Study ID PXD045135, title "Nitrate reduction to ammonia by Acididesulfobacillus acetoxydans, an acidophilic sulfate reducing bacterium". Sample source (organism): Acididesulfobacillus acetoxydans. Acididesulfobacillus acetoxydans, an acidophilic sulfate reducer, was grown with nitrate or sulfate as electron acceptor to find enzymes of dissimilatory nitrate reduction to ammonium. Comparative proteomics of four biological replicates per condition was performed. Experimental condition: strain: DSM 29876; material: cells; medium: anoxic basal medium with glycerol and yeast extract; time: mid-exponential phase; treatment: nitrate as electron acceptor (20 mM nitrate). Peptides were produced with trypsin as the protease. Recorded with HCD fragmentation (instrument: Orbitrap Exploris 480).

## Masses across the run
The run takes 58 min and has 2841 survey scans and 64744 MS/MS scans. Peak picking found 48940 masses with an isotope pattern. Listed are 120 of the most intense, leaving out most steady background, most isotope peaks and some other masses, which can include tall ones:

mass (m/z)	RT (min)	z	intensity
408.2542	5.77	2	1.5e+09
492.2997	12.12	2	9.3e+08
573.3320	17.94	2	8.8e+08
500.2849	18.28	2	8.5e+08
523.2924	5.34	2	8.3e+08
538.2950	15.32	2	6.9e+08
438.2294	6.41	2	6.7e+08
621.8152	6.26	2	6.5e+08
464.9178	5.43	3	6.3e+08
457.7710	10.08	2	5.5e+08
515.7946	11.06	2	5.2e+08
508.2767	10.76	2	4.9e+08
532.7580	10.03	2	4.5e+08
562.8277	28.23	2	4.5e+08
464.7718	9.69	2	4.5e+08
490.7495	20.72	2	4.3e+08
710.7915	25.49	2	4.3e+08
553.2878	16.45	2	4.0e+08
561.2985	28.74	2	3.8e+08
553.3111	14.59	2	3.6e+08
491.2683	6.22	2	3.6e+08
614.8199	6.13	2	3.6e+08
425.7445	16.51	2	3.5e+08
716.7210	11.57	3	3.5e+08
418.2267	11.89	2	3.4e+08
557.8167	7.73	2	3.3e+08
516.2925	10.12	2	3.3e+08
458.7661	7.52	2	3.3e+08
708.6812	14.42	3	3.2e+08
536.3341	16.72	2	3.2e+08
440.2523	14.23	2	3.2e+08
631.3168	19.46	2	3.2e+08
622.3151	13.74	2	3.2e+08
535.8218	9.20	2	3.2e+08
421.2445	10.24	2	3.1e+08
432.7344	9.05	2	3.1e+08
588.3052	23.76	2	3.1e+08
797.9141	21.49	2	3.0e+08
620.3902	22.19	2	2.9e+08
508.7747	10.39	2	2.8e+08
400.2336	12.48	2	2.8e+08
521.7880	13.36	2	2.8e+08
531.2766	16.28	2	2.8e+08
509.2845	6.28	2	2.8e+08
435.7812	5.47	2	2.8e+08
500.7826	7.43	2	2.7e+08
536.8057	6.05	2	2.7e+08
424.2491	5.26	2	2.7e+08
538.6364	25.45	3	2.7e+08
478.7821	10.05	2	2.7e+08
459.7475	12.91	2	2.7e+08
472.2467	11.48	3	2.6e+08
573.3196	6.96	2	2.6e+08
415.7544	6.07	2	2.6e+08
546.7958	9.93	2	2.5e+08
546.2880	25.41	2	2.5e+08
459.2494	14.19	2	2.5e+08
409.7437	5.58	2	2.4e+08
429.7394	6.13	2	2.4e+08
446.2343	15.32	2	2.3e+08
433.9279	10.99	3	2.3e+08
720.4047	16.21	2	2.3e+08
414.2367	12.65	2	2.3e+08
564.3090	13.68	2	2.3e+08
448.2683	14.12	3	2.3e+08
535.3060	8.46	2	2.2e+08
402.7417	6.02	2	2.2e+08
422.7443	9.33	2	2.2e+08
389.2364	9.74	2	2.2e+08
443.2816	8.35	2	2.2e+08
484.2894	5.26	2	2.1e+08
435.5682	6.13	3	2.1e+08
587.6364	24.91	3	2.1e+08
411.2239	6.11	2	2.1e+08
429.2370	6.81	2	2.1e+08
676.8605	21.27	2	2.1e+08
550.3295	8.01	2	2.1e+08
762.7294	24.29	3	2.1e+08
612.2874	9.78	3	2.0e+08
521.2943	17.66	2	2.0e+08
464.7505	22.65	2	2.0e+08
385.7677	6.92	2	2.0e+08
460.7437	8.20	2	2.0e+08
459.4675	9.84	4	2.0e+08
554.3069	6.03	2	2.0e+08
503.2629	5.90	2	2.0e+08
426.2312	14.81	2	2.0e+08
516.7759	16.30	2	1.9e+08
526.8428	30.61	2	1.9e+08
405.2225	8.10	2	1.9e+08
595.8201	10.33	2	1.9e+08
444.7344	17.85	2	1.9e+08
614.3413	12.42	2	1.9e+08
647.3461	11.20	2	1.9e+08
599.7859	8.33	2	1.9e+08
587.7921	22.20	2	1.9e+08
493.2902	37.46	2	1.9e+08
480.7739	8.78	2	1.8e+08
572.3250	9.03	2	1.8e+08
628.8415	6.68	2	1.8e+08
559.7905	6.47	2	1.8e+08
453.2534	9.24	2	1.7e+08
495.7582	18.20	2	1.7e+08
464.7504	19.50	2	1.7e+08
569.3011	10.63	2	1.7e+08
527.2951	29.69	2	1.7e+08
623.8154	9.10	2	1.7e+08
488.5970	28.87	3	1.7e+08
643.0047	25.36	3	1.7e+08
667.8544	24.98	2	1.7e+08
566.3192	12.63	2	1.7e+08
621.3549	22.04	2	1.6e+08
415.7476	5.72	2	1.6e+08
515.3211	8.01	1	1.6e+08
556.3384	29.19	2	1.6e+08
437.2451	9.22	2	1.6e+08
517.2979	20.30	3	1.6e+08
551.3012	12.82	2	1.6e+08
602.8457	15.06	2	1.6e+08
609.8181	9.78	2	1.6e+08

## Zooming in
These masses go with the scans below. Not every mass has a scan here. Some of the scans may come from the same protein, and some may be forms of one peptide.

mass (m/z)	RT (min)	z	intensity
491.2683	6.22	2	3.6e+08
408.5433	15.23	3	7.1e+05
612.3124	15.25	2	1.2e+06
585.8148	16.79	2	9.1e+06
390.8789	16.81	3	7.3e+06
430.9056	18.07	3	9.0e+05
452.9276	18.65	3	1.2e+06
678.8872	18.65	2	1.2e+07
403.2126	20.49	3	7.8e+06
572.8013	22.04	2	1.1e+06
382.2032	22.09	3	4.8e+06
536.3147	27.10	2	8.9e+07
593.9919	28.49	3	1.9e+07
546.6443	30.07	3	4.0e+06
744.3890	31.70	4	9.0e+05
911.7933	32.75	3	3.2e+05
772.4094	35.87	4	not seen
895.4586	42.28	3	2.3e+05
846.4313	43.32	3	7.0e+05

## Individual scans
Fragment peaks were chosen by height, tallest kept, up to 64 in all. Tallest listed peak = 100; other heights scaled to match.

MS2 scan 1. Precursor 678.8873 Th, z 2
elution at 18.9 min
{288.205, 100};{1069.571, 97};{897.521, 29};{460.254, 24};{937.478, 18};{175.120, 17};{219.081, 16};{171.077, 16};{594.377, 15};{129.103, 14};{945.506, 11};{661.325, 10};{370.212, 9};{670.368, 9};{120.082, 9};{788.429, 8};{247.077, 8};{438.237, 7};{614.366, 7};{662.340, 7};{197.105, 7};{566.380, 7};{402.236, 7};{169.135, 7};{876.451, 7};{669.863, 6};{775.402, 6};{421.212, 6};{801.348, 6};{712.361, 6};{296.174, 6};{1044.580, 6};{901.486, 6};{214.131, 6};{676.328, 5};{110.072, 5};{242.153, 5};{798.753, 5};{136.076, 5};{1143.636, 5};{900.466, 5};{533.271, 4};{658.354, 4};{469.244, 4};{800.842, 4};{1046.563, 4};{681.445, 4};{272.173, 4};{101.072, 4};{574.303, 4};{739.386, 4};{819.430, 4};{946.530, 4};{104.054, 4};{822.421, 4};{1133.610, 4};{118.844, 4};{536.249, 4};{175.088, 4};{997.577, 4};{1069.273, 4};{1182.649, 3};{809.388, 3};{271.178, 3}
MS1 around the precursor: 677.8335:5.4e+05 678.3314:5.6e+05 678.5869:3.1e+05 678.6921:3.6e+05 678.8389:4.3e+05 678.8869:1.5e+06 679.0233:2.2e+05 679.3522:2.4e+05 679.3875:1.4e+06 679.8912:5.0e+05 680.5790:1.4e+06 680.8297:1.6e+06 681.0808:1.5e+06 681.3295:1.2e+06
Proposed sequence: GRVVGLVTDGDLR (0.99)
Fragment assignments: 175.12 [y1]; 288.21 [y2]; 460.25 [y4]; 676.33 [y6]; 775.40 [y7]; 945.51 [y9]; 1044.58 [y10]; 1143.64 [y11]; 214.13 [b2]; 681.45 [b7]; 897.52 [b9]; 1069.57 [b11]; 1182.65 [b12]; 271.18 [y2-NH3]; 197.11 [b2-NH3]; 296.17 [b3-NH3]; 670.37 [prec-NH3 2+]

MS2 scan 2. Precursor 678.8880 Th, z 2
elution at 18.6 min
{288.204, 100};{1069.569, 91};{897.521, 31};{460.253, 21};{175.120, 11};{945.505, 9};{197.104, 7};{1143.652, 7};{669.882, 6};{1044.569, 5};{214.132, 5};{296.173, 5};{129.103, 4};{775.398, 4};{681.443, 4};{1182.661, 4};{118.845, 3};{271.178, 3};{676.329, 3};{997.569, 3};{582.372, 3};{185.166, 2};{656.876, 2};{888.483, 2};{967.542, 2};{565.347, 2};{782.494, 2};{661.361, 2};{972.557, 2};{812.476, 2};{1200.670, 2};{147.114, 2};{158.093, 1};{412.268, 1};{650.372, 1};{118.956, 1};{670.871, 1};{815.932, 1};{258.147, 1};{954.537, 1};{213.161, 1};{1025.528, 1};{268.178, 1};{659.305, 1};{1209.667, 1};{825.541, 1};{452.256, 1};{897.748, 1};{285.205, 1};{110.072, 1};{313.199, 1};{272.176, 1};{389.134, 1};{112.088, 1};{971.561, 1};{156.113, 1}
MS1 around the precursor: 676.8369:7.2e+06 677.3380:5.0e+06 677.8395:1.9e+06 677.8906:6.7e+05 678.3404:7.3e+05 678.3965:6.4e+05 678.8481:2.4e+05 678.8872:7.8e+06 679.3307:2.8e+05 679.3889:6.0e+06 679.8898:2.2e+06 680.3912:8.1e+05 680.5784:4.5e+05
The same precursor as scan 1 and at about the same time. Shared peaks include scan 1's y1, y2, y4, y6, y7, y9, y10 and y11.
Proposed sequence: GRVVGLVTDGDLR (0.99)
Fragment assignments: 175.12 [y1]; 288.20 [y2]; 460.25 [y4]; 676.33 [y6]; 775.40 [y7]; 888.48 [y8]; 945.51 [y9]; 1044.57 [y10]; 1143.65 [y11]; 650.37 [y12 2+]; 214.13 [b2]; 313.20 [b3]; 412.27 [b4]; 582.37 [b6]; 681.44 [b7]; 782.49 [b8]; 897.52 [b9]; 954.54 [b10]; 1069.57 [b11]; 1182.66 [b12]; 158.09 [y1-NH3]; 271.18 [y2-NH3]; 659.31 [y6-NH3]; 197.10 [b2-NH3]; 296.17 [b3-NH3]; 565.35 [b6-NH3]; 285.21 [a3]; 669.88 [prec-H2O 2+]; 185.17 [internal-LV-CO]; 213.16 [internal-LV]; 389.13 [internal-TDGD]; 112.09 [Imm-R-NH3]

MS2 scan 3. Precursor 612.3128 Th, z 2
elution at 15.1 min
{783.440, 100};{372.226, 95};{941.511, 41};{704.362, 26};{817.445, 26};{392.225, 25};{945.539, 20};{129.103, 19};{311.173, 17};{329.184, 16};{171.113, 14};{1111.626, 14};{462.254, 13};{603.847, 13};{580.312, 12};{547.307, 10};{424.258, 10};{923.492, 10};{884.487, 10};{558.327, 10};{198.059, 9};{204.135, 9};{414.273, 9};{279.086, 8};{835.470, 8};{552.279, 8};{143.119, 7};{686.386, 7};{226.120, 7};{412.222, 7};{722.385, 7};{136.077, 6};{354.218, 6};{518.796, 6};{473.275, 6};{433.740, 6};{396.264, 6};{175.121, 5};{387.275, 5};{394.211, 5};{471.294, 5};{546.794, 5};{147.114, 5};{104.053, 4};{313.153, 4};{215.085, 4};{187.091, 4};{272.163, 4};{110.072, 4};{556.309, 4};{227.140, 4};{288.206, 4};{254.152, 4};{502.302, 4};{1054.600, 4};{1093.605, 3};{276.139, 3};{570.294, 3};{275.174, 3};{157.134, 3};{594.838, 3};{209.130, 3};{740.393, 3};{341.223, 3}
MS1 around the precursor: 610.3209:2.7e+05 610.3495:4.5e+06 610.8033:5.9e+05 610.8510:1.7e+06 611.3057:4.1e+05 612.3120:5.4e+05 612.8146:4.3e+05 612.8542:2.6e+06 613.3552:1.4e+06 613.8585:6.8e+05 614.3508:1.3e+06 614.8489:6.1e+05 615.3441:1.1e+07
Proposed sequence: MM[Oxidation]KISDDVLR (0.90) / M[Oxidation]MKISDDVLR (0.10)
Fragment assignments, assuming the first: 175.12 [y1]; 288.21 [y2]; 387.28 [y3]; 502.30 [y4]; 704.36 [y6]; 817.45 [y7]; 945.54 [y8]; 473.28 [y8 2+]; 546.79 [y9 2+]; 279.09 [b2]; 215.09 [b2-CH4SO]; 580.31 [prec-CH4SO 2+]; 104.05 [Imm-M]
Another precursor seems to contribute: IGIGTPQSVPAGK (2+), giving 147.11 [y1]; 171.11 [b2]; 204.14 [y2]; 275.17 [y3]; 341.22 [b4]; 372.23 [y4]; 471.29 [y5]; 558.33 [y6]; 686.39 [y7]; 783.44 [y8]; 884.49 [y9]; 941.51 [y10]; 1054.60 [y11]; 1111.63 [y12]

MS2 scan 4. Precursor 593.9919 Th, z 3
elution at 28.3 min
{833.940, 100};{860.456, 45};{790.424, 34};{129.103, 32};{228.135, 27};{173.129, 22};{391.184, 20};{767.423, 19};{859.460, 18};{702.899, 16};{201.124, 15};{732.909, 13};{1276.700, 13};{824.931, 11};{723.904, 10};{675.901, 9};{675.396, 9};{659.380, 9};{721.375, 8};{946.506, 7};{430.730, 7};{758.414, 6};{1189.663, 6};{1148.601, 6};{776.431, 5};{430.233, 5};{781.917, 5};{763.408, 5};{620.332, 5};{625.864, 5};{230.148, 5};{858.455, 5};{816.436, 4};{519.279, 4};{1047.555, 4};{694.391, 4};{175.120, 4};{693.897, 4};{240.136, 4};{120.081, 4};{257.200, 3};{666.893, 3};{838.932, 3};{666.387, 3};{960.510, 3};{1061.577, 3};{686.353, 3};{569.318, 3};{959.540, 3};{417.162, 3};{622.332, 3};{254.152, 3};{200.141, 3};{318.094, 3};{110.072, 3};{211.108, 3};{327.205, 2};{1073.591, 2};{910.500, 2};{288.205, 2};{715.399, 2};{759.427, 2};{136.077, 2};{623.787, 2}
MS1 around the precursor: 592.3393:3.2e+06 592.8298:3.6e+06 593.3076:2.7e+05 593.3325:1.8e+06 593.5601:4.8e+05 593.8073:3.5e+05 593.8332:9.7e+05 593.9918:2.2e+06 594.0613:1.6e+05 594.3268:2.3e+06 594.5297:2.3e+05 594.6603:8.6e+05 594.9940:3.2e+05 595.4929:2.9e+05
Proposed sequence: ISDDVLRFLTTKKED (0.99)
Fragment assignments: 391.18 [y3]; 519.28 [y4]; 620.33 [y5]; 721.38 [y6]; 569.32 [y9 2+]; 625.86 [y10 2+]; 675.40 [y11 2+]; 732.91 [y12 2+]; 790.42 [y13 2+]; 833.94 [y14 2+]; 201.12 [b2]; 946.51 [b8]; 666.39 [y11-H2O 2+]; 723.90 [y12-H2O 2+]; 781.92 [y13-NH3 2+]; 824.93 [y14-H2O 2+]; 173.13 [a2]; 257.20 [internal-KK]; 318.09 [internal-SDD]; 417.16 [internal-SDDV]; 120.08 [Imm-F]; 666.89 [y11-H2O 2+ isotope]; 675.90 [y11 2+ isotope]

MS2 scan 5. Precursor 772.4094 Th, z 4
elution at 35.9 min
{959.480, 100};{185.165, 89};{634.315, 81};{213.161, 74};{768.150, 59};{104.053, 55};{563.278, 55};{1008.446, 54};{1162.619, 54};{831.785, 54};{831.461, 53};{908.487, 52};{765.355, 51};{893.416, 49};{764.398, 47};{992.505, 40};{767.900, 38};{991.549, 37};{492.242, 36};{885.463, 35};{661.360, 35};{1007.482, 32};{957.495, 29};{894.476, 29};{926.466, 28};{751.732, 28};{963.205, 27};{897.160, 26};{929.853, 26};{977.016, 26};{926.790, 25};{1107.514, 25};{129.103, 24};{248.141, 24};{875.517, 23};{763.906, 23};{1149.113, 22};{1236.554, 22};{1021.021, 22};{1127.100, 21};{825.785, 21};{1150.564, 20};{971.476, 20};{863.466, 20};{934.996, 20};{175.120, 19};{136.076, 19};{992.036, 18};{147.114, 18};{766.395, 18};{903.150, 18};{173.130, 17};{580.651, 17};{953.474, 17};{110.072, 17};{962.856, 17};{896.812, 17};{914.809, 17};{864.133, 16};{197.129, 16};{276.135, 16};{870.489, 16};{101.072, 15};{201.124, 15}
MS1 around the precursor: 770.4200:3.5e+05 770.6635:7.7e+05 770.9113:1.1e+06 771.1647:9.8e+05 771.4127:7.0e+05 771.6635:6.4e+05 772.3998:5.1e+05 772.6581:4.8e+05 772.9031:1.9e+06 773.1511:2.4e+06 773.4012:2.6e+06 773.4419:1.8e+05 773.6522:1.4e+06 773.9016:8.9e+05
Proposed sequence: QFMSTPVIMVHPNDTIADTIALMREKK (0.60)
Fragment assignments: 147.11 [y1]; 875.52 [y7]; 908.49 [y16 2+]; 977.02 [y17 2+]; 831.46 [y22 3+]; 276.14 [b2]; 129.10 [y1-H2O]; 101.07 [a1]; 248.14 [a2]; 767.90 [prec-H2O 4+]; 768.15 [prec-NH3 4+]; 104.05 [Imm-M]; 110.07 [Imm-H]
Another precursor seems to contribute: IVVAYDKTGKPITTHDLEVDGAMAAWMR (4+), giving 175.12 [y1]; 213.16 [b2]; 492.24 [y3]; 563.28 [y4]; 634.32 [y5]; 661.36 [b6]; 765.36 [y6]; 893.42 [y8]; 1008.45 [y9]; 1107.51 [y10]; 1236.55 [y11]

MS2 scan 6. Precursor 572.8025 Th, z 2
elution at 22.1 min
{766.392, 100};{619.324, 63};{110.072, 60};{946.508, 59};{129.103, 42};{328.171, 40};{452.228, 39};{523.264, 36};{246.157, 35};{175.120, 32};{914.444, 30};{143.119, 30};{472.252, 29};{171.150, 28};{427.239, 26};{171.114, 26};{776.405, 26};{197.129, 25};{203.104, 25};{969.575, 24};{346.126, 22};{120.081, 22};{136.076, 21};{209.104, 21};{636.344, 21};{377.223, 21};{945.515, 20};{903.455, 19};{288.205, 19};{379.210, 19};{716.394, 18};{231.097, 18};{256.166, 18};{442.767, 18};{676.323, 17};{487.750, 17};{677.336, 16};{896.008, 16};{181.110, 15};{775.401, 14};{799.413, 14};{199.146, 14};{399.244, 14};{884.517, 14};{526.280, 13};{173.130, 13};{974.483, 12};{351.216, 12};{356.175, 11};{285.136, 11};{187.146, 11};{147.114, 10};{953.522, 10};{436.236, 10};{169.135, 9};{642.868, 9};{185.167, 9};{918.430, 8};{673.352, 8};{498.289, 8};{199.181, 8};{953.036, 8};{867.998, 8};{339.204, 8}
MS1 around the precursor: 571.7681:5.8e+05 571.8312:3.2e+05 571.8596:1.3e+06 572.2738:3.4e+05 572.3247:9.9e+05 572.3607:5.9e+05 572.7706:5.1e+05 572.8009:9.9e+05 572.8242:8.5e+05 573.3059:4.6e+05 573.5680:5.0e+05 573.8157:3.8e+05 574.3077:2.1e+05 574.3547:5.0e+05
Proposed sequence: GIAHFFPEAR (0.99)
Fragment assignments: 175.12 [y1]; 246.16 [y2]; 472.25 [y4]; 619.32 [y5]; 766.39 [y6]; 903.46 [y7]; 452.23 [y7 2+]; 974.48 [y8]; 487.75 [y8 2+]; 171.11 [b2]; 379.21 [b4]; 526.28 [b5]; 673.35 [b6]; 328.17 [b6-H2O 2+]; 143.12 [a2]; 351.22 [a4]; 181.11 [internal-AH-CO]; 209.10 [internal-AH]; 285.14 [internal-HF]; 356.18 [internal-AHF]; 110.07 [Imm-H]; 120.08 [Imm-F]
Another precursor seems to contribute: TEDYISGRFG (2+), giving 231.10 [b2]; 346.13 [b3]; 436.24 [y4]; 523.26 [y5]; 799.41 [y7]; 914.44 [y8]

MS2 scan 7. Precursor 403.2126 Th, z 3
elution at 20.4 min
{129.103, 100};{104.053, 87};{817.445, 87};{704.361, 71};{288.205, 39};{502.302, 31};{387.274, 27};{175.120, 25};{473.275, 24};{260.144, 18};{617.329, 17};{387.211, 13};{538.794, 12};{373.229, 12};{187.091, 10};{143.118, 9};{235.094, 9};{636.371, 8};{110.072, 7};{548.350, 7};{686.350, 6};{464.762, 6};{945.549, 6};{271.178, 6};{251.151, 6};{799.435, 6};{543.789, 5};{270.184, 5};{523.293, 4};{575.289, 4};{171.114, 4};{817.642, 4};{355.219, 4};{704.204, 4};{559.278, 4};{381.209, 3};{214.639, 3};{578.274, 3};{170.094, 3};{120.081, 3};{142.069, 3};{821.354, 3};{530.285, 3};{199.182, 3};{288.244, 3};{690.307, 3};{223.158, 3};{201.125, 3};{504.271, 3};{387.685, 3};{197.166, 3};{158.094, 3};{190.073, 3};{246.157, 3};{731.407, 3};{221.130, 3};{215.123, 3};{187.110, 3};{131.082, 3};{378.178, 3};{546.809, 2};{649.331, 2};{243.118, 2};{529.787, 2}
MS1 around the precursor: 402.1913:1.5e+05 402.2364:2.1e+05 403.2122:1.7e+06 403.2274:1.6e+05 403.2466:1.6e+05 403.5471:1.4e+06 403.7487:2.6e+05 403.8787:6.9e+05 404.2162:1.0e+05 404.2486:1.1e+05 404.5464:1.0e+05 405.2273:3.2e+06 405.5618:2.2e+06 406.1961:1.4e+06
Against scan 3, the neutral mass is about 16.00 Da lighter. The peaks in common include that scan's y1, y2, y3, y4, y6, y7, y8 and y8 2+. Shifted by that mass, divided by the ion's charge: that scan's y9 2+ to 538.79.
Proposed sequence: MMKISDDVLR (0.99)
Fragment assignments: 175.12 [y1]; 288.21 [y2]; 387.27 [y3]; 502.30 [y4]; 617.33 [y5]; 704.36 [y6]; 817.45 [y7]; 945.55 [y8]; 473.28 [y8 2+]; 538.79 [y9 2+]; 504.27 [b4]; 821.35 [b7]; 158.09 [y1-NH3]; 271.18 [y2-NH3]; 686.35 [y6-H2O]; 799.44 [y7-H2O]; 464.76 [y8-NH3 2+]; 529.79 [y9-H2O 2+]; 530.29 [y9-NH3 2+]; 187.09 [b3-H2O 2+]; 235.09 [a2]; 201.13 [internal-IS]; 260.14 [internal-MK]; 373.23 [internal-MKI]; 104.05 [Imm-M]

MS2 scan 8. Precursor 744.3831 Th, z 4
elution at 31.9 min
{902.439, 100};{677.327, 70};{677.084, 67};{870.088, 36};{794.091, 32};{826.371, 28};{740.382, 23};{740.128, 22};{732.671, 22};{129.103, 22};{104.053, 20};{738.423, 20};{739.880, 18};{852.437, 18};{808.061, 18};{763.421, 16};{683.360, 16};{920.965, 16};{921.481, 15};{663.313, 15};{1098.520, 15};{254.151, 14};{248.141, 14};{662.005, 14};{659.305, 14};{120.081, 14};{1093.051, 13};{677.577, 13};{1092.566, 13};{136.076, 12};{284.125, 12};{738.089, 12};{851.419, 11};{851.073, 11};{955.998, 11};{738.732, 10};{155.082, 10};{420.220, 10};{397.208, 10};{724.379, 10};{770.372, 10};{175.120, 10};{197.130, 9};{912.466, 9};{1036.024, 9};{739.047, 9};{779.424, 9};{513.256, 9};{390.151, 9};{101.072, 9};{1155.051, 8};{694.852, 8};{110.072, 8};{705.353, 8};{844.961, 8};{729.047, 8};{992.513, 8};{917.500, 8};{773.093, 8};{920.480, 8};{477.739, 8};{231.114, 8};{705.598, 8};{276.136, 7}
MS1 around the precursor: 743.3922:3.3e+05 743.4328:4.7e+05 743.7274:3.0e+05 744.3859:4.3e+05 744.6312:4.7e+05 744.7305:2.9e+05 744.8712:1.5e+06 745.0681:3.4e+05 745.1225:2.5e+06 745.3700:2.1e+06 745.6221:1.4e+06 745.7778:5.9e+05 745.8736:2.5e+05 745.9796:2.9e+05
Proposed sequence: QFMSTPVIMVHPNDTIADTIALM[Oxidation]REK (0.90)
Fragment assignments: 763.42 [y6]; 1092.57 [y9]; 852.44 [y15 2+]; 920.97 [y16 2+]; 1036.02 [y18 2+]; 794.09 [y21 3+]; 276.14 [b2]; 129.10 [y1-H2O]; 912.47 [y16-NH3 2+]; 390.15 [b3-NH3]; 101.07 [a1]; 248.14 [a2]; 739.88 [prec-H2O 4+]; 740.13 [prec-NH3 4+]; 104.05 [Imm-M]; 110.07 [Imm-H]; 120.08 [Imm-F]; 740.38 [prec-NH3 4+ isotope]

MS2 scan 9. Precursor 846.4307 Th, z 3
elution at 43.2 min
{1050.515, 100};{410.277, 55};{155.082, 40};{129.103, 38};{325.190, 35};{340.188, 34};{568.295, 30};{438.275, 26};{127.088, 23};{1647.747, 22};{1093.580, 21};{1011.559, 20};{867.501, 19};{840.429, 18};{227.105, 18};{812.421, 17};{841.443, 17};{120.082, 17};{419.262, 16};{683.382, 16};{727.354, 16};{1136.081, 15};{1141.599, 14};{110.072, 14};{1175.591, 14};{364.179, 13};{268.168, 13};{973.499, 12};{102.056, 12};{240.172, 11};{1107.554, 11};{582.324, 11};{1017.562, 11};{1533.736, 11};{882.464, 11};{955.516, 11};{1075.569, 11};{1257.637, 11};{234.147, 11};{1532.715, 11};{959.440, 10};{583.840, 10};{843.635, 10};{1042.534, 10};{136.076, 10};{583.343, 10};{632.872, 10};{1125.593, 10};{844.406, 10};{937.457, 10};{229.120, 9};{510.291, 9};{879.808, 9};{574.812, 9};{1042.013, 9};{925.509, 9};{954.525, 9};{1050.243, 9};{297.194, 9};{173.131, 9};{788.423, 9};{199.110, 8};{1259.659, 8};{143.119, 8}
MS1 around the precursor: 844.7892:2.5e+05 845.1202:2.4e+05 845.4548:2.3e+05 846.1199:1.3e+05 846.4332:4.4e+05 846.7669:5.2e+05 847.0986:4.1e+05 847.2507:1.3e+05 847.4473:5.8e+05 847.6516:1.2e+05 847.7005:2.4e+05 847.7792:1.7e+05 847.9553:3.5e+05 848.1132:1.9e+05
Proposed sequence: GPIGIPELIDFEDESLETYGKSK (0.99)
Fragment assignments: 234.15 [y2]; 419.26 [y4]; 582.32 [y5]; 683.38 [y6]; 812.42 [y7]; 925.51 [y8]; 1141.60 [y10]; 1532.72 [y13]; 1647.75 [y14]; 937.46 [y16 2+]; 1050.52 [y18 2+]; 155.08 [b2]; 268.17 [b3]; 325.19 [b4]; 438.28 [b5]; 129.10 [y1-H2O]; 1042.01 [y18-NH3 2+]; 127.09 [a2]; 240.17 [a3]; 297.19 [a4]; 410.28 [a5]; 840.43 [prec-H2O 3+]; 340.19 [internal-IPE]; 102.06 [Imm-E]; 120.08 [Imm-F]; 136.08 [Imm-Y]

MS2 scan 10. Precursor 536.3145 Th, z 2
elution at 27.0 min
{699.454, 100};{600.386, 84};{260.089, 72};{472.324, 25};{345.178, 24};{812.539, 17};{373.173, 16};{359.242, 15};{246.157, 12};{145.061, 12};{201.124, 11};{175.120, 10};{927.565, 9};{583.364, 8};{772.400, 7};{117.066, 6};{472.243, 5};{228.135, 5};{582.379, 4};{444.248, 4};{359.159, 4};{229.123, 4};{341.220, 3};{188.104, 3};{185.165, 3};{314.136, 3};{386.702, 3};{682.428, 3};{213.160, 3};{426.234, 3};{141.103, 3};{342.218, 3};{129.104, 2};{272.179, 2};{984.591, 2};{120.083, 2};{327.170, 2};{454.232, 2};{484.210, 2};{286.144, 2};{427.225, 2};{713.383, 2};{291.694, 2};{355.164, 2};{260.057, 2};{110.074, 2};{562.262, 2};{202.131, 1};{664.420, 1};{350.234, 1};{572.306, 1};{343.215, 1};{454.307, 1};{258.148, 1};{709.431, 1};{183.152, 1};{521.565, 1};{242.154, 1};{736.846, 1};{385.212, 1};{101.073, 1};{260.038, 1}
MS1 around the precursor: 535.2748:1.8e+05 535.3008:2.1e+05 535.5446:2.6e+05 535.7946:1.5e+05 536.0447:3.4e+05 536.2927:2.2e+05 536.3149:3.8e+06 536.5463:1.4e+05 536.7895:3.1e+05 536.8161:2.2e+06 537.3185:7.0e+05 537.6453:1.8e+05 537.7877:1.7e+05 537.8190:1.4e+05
Proposed sequence: SGDIVQILAR (0.99)
Fragment assignments: 175.12 [y1]; 246.16 [y2]; 359.24 [y3]; 472.32 [y4]; 600.39 [y5]; 699.45 [y6]; 350.23 [y6 2+]; 812.54 [y7]; 927.57 [y8]; 984.59 [y9]; 145.06 [b2]; 260.09 [b3]; 373.17 [b4]; 472.24 [b5]; 713.38 [b7]; 342.22 [y3-NH3]; 583.36 [y5-NH3]; 682.43 [y6-NH3]; 355.16 [b4-H2O]; 454.23 [b5-H2O]; 117.07 [a2]; 345.18 [a4]; 444.25 [a5]; 185.17 [internal-IV-CO]; 213.16 [internal-IV]; 228.14 [internal-VQ]; 341.22 [internal-IVQ]; 385.21 [internal-GDIV]; 454.31 [internal-IVQI]; 101.07 [Imm-Q]

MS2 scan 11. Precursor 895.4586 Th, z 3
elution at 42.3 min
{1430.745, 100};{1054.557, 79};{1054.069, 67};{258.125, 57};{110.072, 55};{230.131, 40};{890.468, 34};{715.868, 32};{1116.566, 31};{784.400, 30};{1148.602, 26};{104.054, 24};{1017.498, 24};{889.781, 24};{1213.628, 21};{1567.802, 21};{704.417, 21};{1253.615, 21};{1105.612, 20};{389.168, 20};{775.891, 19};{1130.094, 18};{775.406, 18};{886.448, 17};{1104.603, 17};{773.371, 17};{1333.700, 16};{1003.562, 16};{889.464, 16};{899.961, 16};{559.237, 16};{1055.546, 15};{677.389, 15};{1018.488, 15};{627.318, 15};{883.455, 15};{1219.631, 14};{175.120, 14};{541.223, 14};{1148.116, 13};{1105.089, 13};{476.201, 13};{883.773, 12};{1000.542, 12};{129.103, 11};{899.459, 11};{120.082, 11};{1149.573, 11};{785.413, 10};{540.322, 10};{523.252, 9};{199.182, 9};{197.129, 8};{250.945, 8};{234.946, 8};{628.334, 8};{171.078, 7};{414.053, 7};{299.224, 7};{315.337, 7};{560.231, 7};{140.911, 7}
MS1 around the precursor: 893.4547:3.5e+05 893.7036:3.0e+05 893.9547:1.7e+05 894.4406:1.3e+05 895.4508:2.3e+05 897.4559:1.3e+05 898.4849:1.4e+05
Proposed sequence: [Gln->pyro-Glu]-QFMSTPVIMVHPNDTIADTIALMR (0.90)
Fragment assignments: 175.12 [y1]; 704.42 [y6]; 890.47 [y8]; 1003.56 [y9]; 1104.60 [y10]; 1219.63 [y11]; 1333.70 [y12]; 1430.75 [y13]; 715.87 [y13 2+]; 1567.80 [y14]; 784.40 [y14 2+]; 899.46 [y16 2+]; 1054.07 [y19 2+]; 1148.12 [y21 2+]; 1213.63 [y22 2+]; 1018.49 [b9]; 775.41 [y14-H2O 2+]; 775.89 [y14-NH3 2+]; 560.23 [b5-H2O]; 889.46 [prec-H2O 3+]; 889.78 [prec-NH3 3+]; 197.13 [internal-PV]; 540.32 [internal-PVIMV]; 677.39 [internal-PVIMVH]; 104.05 [Imm-M]; 110.07 [Imm-H]; 120.08 [Imm-F]; 899.96 [y16 2+ isotope]; 1105.61 [y10 isotope]

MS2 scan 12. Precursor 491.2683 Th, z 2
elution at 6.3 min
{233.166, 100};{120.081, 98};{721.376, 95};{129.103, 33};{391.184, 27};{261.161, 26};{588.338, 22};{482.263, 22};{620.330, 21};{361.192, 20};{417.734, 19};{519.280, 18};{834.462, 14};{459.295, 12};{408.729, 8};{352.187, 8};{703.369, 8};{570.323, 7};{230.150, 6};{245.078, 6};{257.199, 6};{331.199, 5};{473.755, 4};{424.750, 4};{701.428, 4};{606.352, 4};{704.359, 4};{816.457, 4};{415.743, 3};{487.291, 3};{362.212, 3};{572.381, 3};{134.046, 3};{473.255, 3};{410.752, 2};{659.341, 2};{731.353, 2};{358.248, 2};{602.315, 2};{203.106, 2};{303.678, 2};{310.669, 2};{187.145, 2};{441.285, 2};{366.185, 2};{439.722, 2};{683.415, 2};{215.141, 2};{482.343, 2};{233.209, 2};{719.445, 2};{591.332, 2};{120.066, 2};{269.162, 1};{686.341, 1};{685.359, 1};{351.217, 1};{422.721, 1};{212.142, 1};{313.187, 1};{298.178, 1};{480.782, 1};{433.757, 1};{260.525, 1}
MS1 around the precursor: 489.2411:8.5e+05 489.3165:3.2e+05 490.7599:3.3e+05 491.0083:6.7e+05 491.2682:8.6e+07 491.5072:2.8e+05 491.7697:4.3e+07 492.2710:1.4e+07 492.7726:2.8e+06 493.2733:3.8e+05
Relative to scan 4, the neutral mass is about 798.43 Da lighter. Shared peaks include that scan's y3, y4, y5 and y6.
Proposed sequence: FLTTKKED (0.99)
Fragment assignments: 134.05 [y1]; 391.18 [y3]; 519.28 [y4]; 620.33 [y5]; 310.67 [y5 2+]; 721.38 [y6]; 361.19 [y6 2+]; 834.46 [y7]; 417.73 [y7 2+]; 261.16 [b2]; 362.21 [b3]; 719.45 [b6]; 424.75 [b7 2+]; 245.08 [y2-H2O]; 602.32 [y5-H2O]; 703.37 [y6-H2O]; 352.19 [y6-H2O 2+]; 816.46 [y7-H2O]; 408.73 [y7-H2O 2+]; 415.74 [b7-H2O 2+]; 233.17 [a2]; 482.26 [prec-H2O 2+]; 187.15 [internal-LT-CO]; 203.11 [internal-TT]; 212.14 [internal-TK-H2O]; 215.14 [internal-LT]; 230.15 [internal-TK]; 257.20 [internal-KK]; 313.19 [internal-TTK-H2O]; 331.20 [internal-TTK]; 358.25 [internal-TKK]; 459.30 [internal-TTKK]; 487.29 [internal-TKKE]; 120.08 [Imm-F]

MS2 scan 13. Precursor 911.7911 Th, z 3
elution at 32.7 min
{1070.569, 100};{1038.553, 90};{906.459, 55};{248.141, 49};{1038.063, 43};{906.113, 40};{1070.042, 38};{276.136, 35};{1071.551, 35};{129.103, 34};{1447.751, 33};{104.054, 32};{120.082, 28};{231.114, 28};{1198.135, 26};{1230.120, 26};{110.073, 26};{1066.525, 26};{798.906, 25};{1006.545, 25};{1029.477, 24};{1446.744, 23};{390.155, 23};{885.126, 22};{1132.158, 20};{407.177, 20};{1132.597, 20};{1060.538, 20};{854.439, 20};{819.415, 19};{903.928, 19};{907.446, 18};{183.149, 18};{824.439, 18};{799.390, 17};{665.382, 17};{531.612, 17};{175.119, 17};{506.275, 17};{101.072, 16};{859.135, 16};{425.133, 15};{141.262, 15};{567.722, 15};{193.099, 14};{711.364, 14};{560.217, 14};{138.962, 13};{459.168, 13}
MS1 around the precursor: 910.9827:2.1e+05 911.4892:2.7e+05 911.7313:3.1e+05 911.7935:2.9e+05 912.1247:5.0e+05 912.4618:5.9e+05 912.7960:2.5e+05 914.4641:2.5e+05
Proposed sequence: QFMSTPVIM[Oxidation]VHPNDTIADTIALM[Oxidation]R (0.85)
Fragment assignments: 175.12 [y1]; 506.28 [y4]; 906.46 [y8]; 1446.74 [y13]; 1070.04 [y19 2+]; 276.14 [b2]; 407.18 [b3]; 390.16 [b3-NH3]; 101.07 [a1]; 248.14 [a2]; 906.11 [prec-NH3 3+]; 104.05 [Imm-M]; 110.07 [Imm-H]; 120.08 [Imm-F]; 1447.75 [y13 isotope]

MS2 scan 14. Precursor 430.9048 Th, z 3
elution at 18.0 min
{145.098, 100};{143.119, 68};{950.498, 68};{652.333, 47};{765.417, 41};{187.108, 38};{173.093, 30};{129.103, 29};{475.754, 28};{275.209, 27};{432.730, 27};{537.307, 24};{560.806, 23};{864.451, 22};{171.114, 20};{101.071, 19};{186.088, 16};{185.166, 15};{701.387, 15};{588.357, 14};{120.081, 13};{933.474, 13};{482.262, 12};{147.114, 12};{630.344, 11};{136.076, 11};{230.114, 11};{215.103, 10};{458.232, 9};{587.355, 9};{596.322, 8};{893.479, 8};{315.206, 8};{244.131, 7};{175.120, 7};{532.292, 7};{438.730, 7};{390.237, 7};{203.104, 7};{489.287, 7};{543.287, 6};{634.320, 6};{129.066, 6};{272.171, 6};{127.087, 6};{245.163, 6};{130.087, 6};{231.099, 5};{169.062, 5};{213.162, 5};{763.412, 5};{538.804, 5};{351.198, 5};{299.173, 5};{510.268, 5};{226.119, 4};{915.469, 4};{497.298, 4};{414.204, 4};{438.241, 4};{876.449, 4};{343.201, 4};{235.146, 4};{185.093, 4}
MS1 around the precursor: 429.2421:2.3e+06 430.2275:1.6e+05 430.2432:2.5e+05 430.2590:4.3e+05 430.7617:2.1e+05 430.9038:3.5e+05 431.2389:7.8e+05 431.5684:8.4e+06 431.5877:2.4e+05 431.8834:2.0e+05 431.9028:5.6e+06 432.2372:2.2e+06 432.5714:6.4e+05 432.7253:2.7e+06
Proposed sequence: DVLVYGFGHKR (0.99)
Fragment assignments: 175.12 [y1]; 497.30 [y4]; 701.39 [y6]; 351.20 [y6 2+]; 864.45 [y7]; 432.73 [y7 2+]; 482.26 [y8 2+]; 538.80 [y9 2+]; 215.10 [b2]; 187.11 [a2]; 120.08 [Imm-F]; 136.08 [Imm-Y]
Another precursor seems to contribute: TAGIGQIDFDKK (3+), giving 147.11 [y1]; 173.09 [b2]; 230.11 [b3]; 275.21 [y2]; 343.20 [b4]; 390.24 [y3]; 537.31 [y4]; 652.33 [y5]; 765.42 [y6]; 893.48 [y7]; 950.50 [y8]

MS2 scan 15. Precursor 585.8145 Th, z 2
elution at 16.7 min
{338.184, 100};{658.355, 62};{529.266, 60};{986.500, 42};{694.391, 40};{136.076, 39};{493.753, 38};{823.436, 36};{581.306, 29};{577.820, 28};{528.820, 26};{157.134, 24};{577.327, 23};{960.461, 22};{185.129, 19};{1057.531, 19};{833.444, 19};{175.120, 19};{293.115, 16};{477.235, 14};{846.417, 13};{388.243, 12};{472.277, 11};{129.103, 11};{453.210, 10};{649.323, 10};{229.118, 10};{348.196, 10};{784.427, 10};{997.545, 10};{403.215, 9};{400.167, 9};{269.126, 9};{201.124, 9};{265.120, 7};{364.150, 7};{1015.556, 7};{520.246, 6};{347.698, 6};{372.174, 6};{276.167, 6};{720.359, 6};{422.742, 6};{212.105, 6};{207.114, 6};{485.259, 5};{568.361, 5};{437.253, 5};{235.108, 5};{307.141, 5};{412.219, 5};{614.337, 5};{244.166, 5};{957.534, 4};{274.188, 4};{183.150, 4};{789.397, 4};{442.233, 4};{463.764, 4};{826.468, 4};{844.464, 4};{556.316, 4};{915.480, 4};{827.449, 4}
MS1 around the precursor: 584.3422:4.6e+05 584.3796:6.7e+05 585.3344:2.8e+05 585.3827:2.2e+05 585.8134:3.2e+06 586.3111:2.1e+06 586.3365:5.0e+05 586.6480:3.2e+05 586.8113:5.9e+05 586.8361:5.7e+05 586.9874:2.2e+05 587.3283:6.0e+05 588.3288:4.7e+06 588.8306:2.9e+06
Proposed sequence: LAYEIKDYR (0.99)
Fragment assignments: 175.12 [y1]; 338.18 [y2]; 453.21 [y3]; 581.31 [y4]; 694.39 [y5]; 347.70 [y5 2+]; 823.44 [y6]; 412.22 [y6 2+]; 986.50 [y7]; 493.75 [y7 2+]; 1057.53 [y8]; 529.27 [y8 2+]; 185.13 [b2]; 348.20 [b3]; 477.24 [b4]; 833.44 [b7]; 403.22 [y6-H2O 2+]; 157.13 [a2]; 207.11 [internal-AY-CO]; 235.11 [internal-AY]; 265.12 [internal-YE-CO]; 293.12 [internal-YE]; 364.15 [internal-AYE]; 136.08 [Imm-Y]
Another precursor seems to contribute: IPNGMPGVETR (2+), giving 276.17 [y2]; 658.36 [y6]; 789.40 [y7]; 846.42 [y8]; 960.46 [y9]

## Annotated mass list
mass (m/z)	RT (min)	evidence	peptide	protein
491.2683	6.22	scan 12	FLTTKKED	rpsF
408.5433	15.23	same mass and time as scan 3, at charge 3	MM[Oxidation]KISDDVLR (site uncertain)	rpsF
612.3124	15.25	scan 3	MM[Oxidation]KISDDVLR (site uncertain)	rpsF
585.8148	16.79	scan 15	LAYEIKDYR	rpsF
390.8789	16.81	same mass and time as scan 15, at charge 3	LAYEIKDYR	rpsF
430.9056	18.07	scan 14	DVLVYGFGHKR	CoB--CoM heterodisulfide reductase iron-sulfur subunit D (A0A8S0WE39)
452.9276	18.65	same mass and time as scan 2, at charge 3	GRVVGLVTDGDLR	CBS domain protein (A0A8S0WVR3)
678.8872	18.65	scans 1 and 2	GRVVGLVTDGDLR	CBS domain protein (A0A8S0WVR3)
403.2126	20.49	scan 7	MMKISDDVLR	rpsF
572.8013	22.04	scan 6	GIAHFFPEAR	Activator of (R)-2-hydroxyglutaryl-CoA dehydratase (A0A8S0WNB9)
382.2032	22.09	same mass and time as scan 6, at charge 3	GIAHFFPEAR	Activator of (R)-2-hydroxyglutaryl-CoA dehydratase (A0A8S0WNB9)
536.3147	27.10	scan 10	SGDIVQILAR	CBS domain protein (A0A8S0WVR3)
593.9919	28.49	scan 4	ISDDVLRFLTTKKED	rpsF
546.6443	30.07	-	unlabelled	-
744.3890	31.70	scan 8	QFMSTPVIMVHPNDTIADTIALM[Oxidation]REK	CBS domain protein (A0A8S0WVR3)
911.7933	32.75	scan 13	QFMSTPVIM[Oxidation]VHPNDTIADTIALM[Oxidation]R	CBS domain protein (A0A8S0WVR3)
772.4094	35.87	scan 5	QFMSTPVIMVHPNDTIADTIALMREKK (uncertain)	CBS domain protein (A0A8S0WVR3), if the peptide is right
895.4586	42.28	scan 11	[Gln->pyro-Glu]-QFMSTPVIMVHPNDTIADTIALMR	CBS domain protein (A0A8S0WVR3)
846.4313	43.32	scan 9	GPIGIPELIDFEDESLETYGKSK	CoB--CoM heterodisulfide reductase iron-sulfur subunit D (A0A8S0WE39)

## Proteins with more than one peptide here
- Scans 1, 2, 8, 10, 11 and 13: 4 peptides of CBS domain protein (DEACI_0430, A0A8S0WVR3). These scans cover residues 5-30, 41-53 and 177-186 of its 207 residues. Scan 5 may belong here too.
- Scans 3, 4, 7, 12 and 15: 4 peptides of Small ribosomal subunit protein bS6 (rpsF, A0A8S0X354). These scans cover residues 48-56 and 78-95 of its 95 residues.
- Scans 9 and 14: 2 peptides of CoB--CoM heterodisulfide reductase iron-sulfur subunit D (DEACI_0461, A0A8S0WE39). These scans cover residues 56-66 and 244-266 of its 688 residues.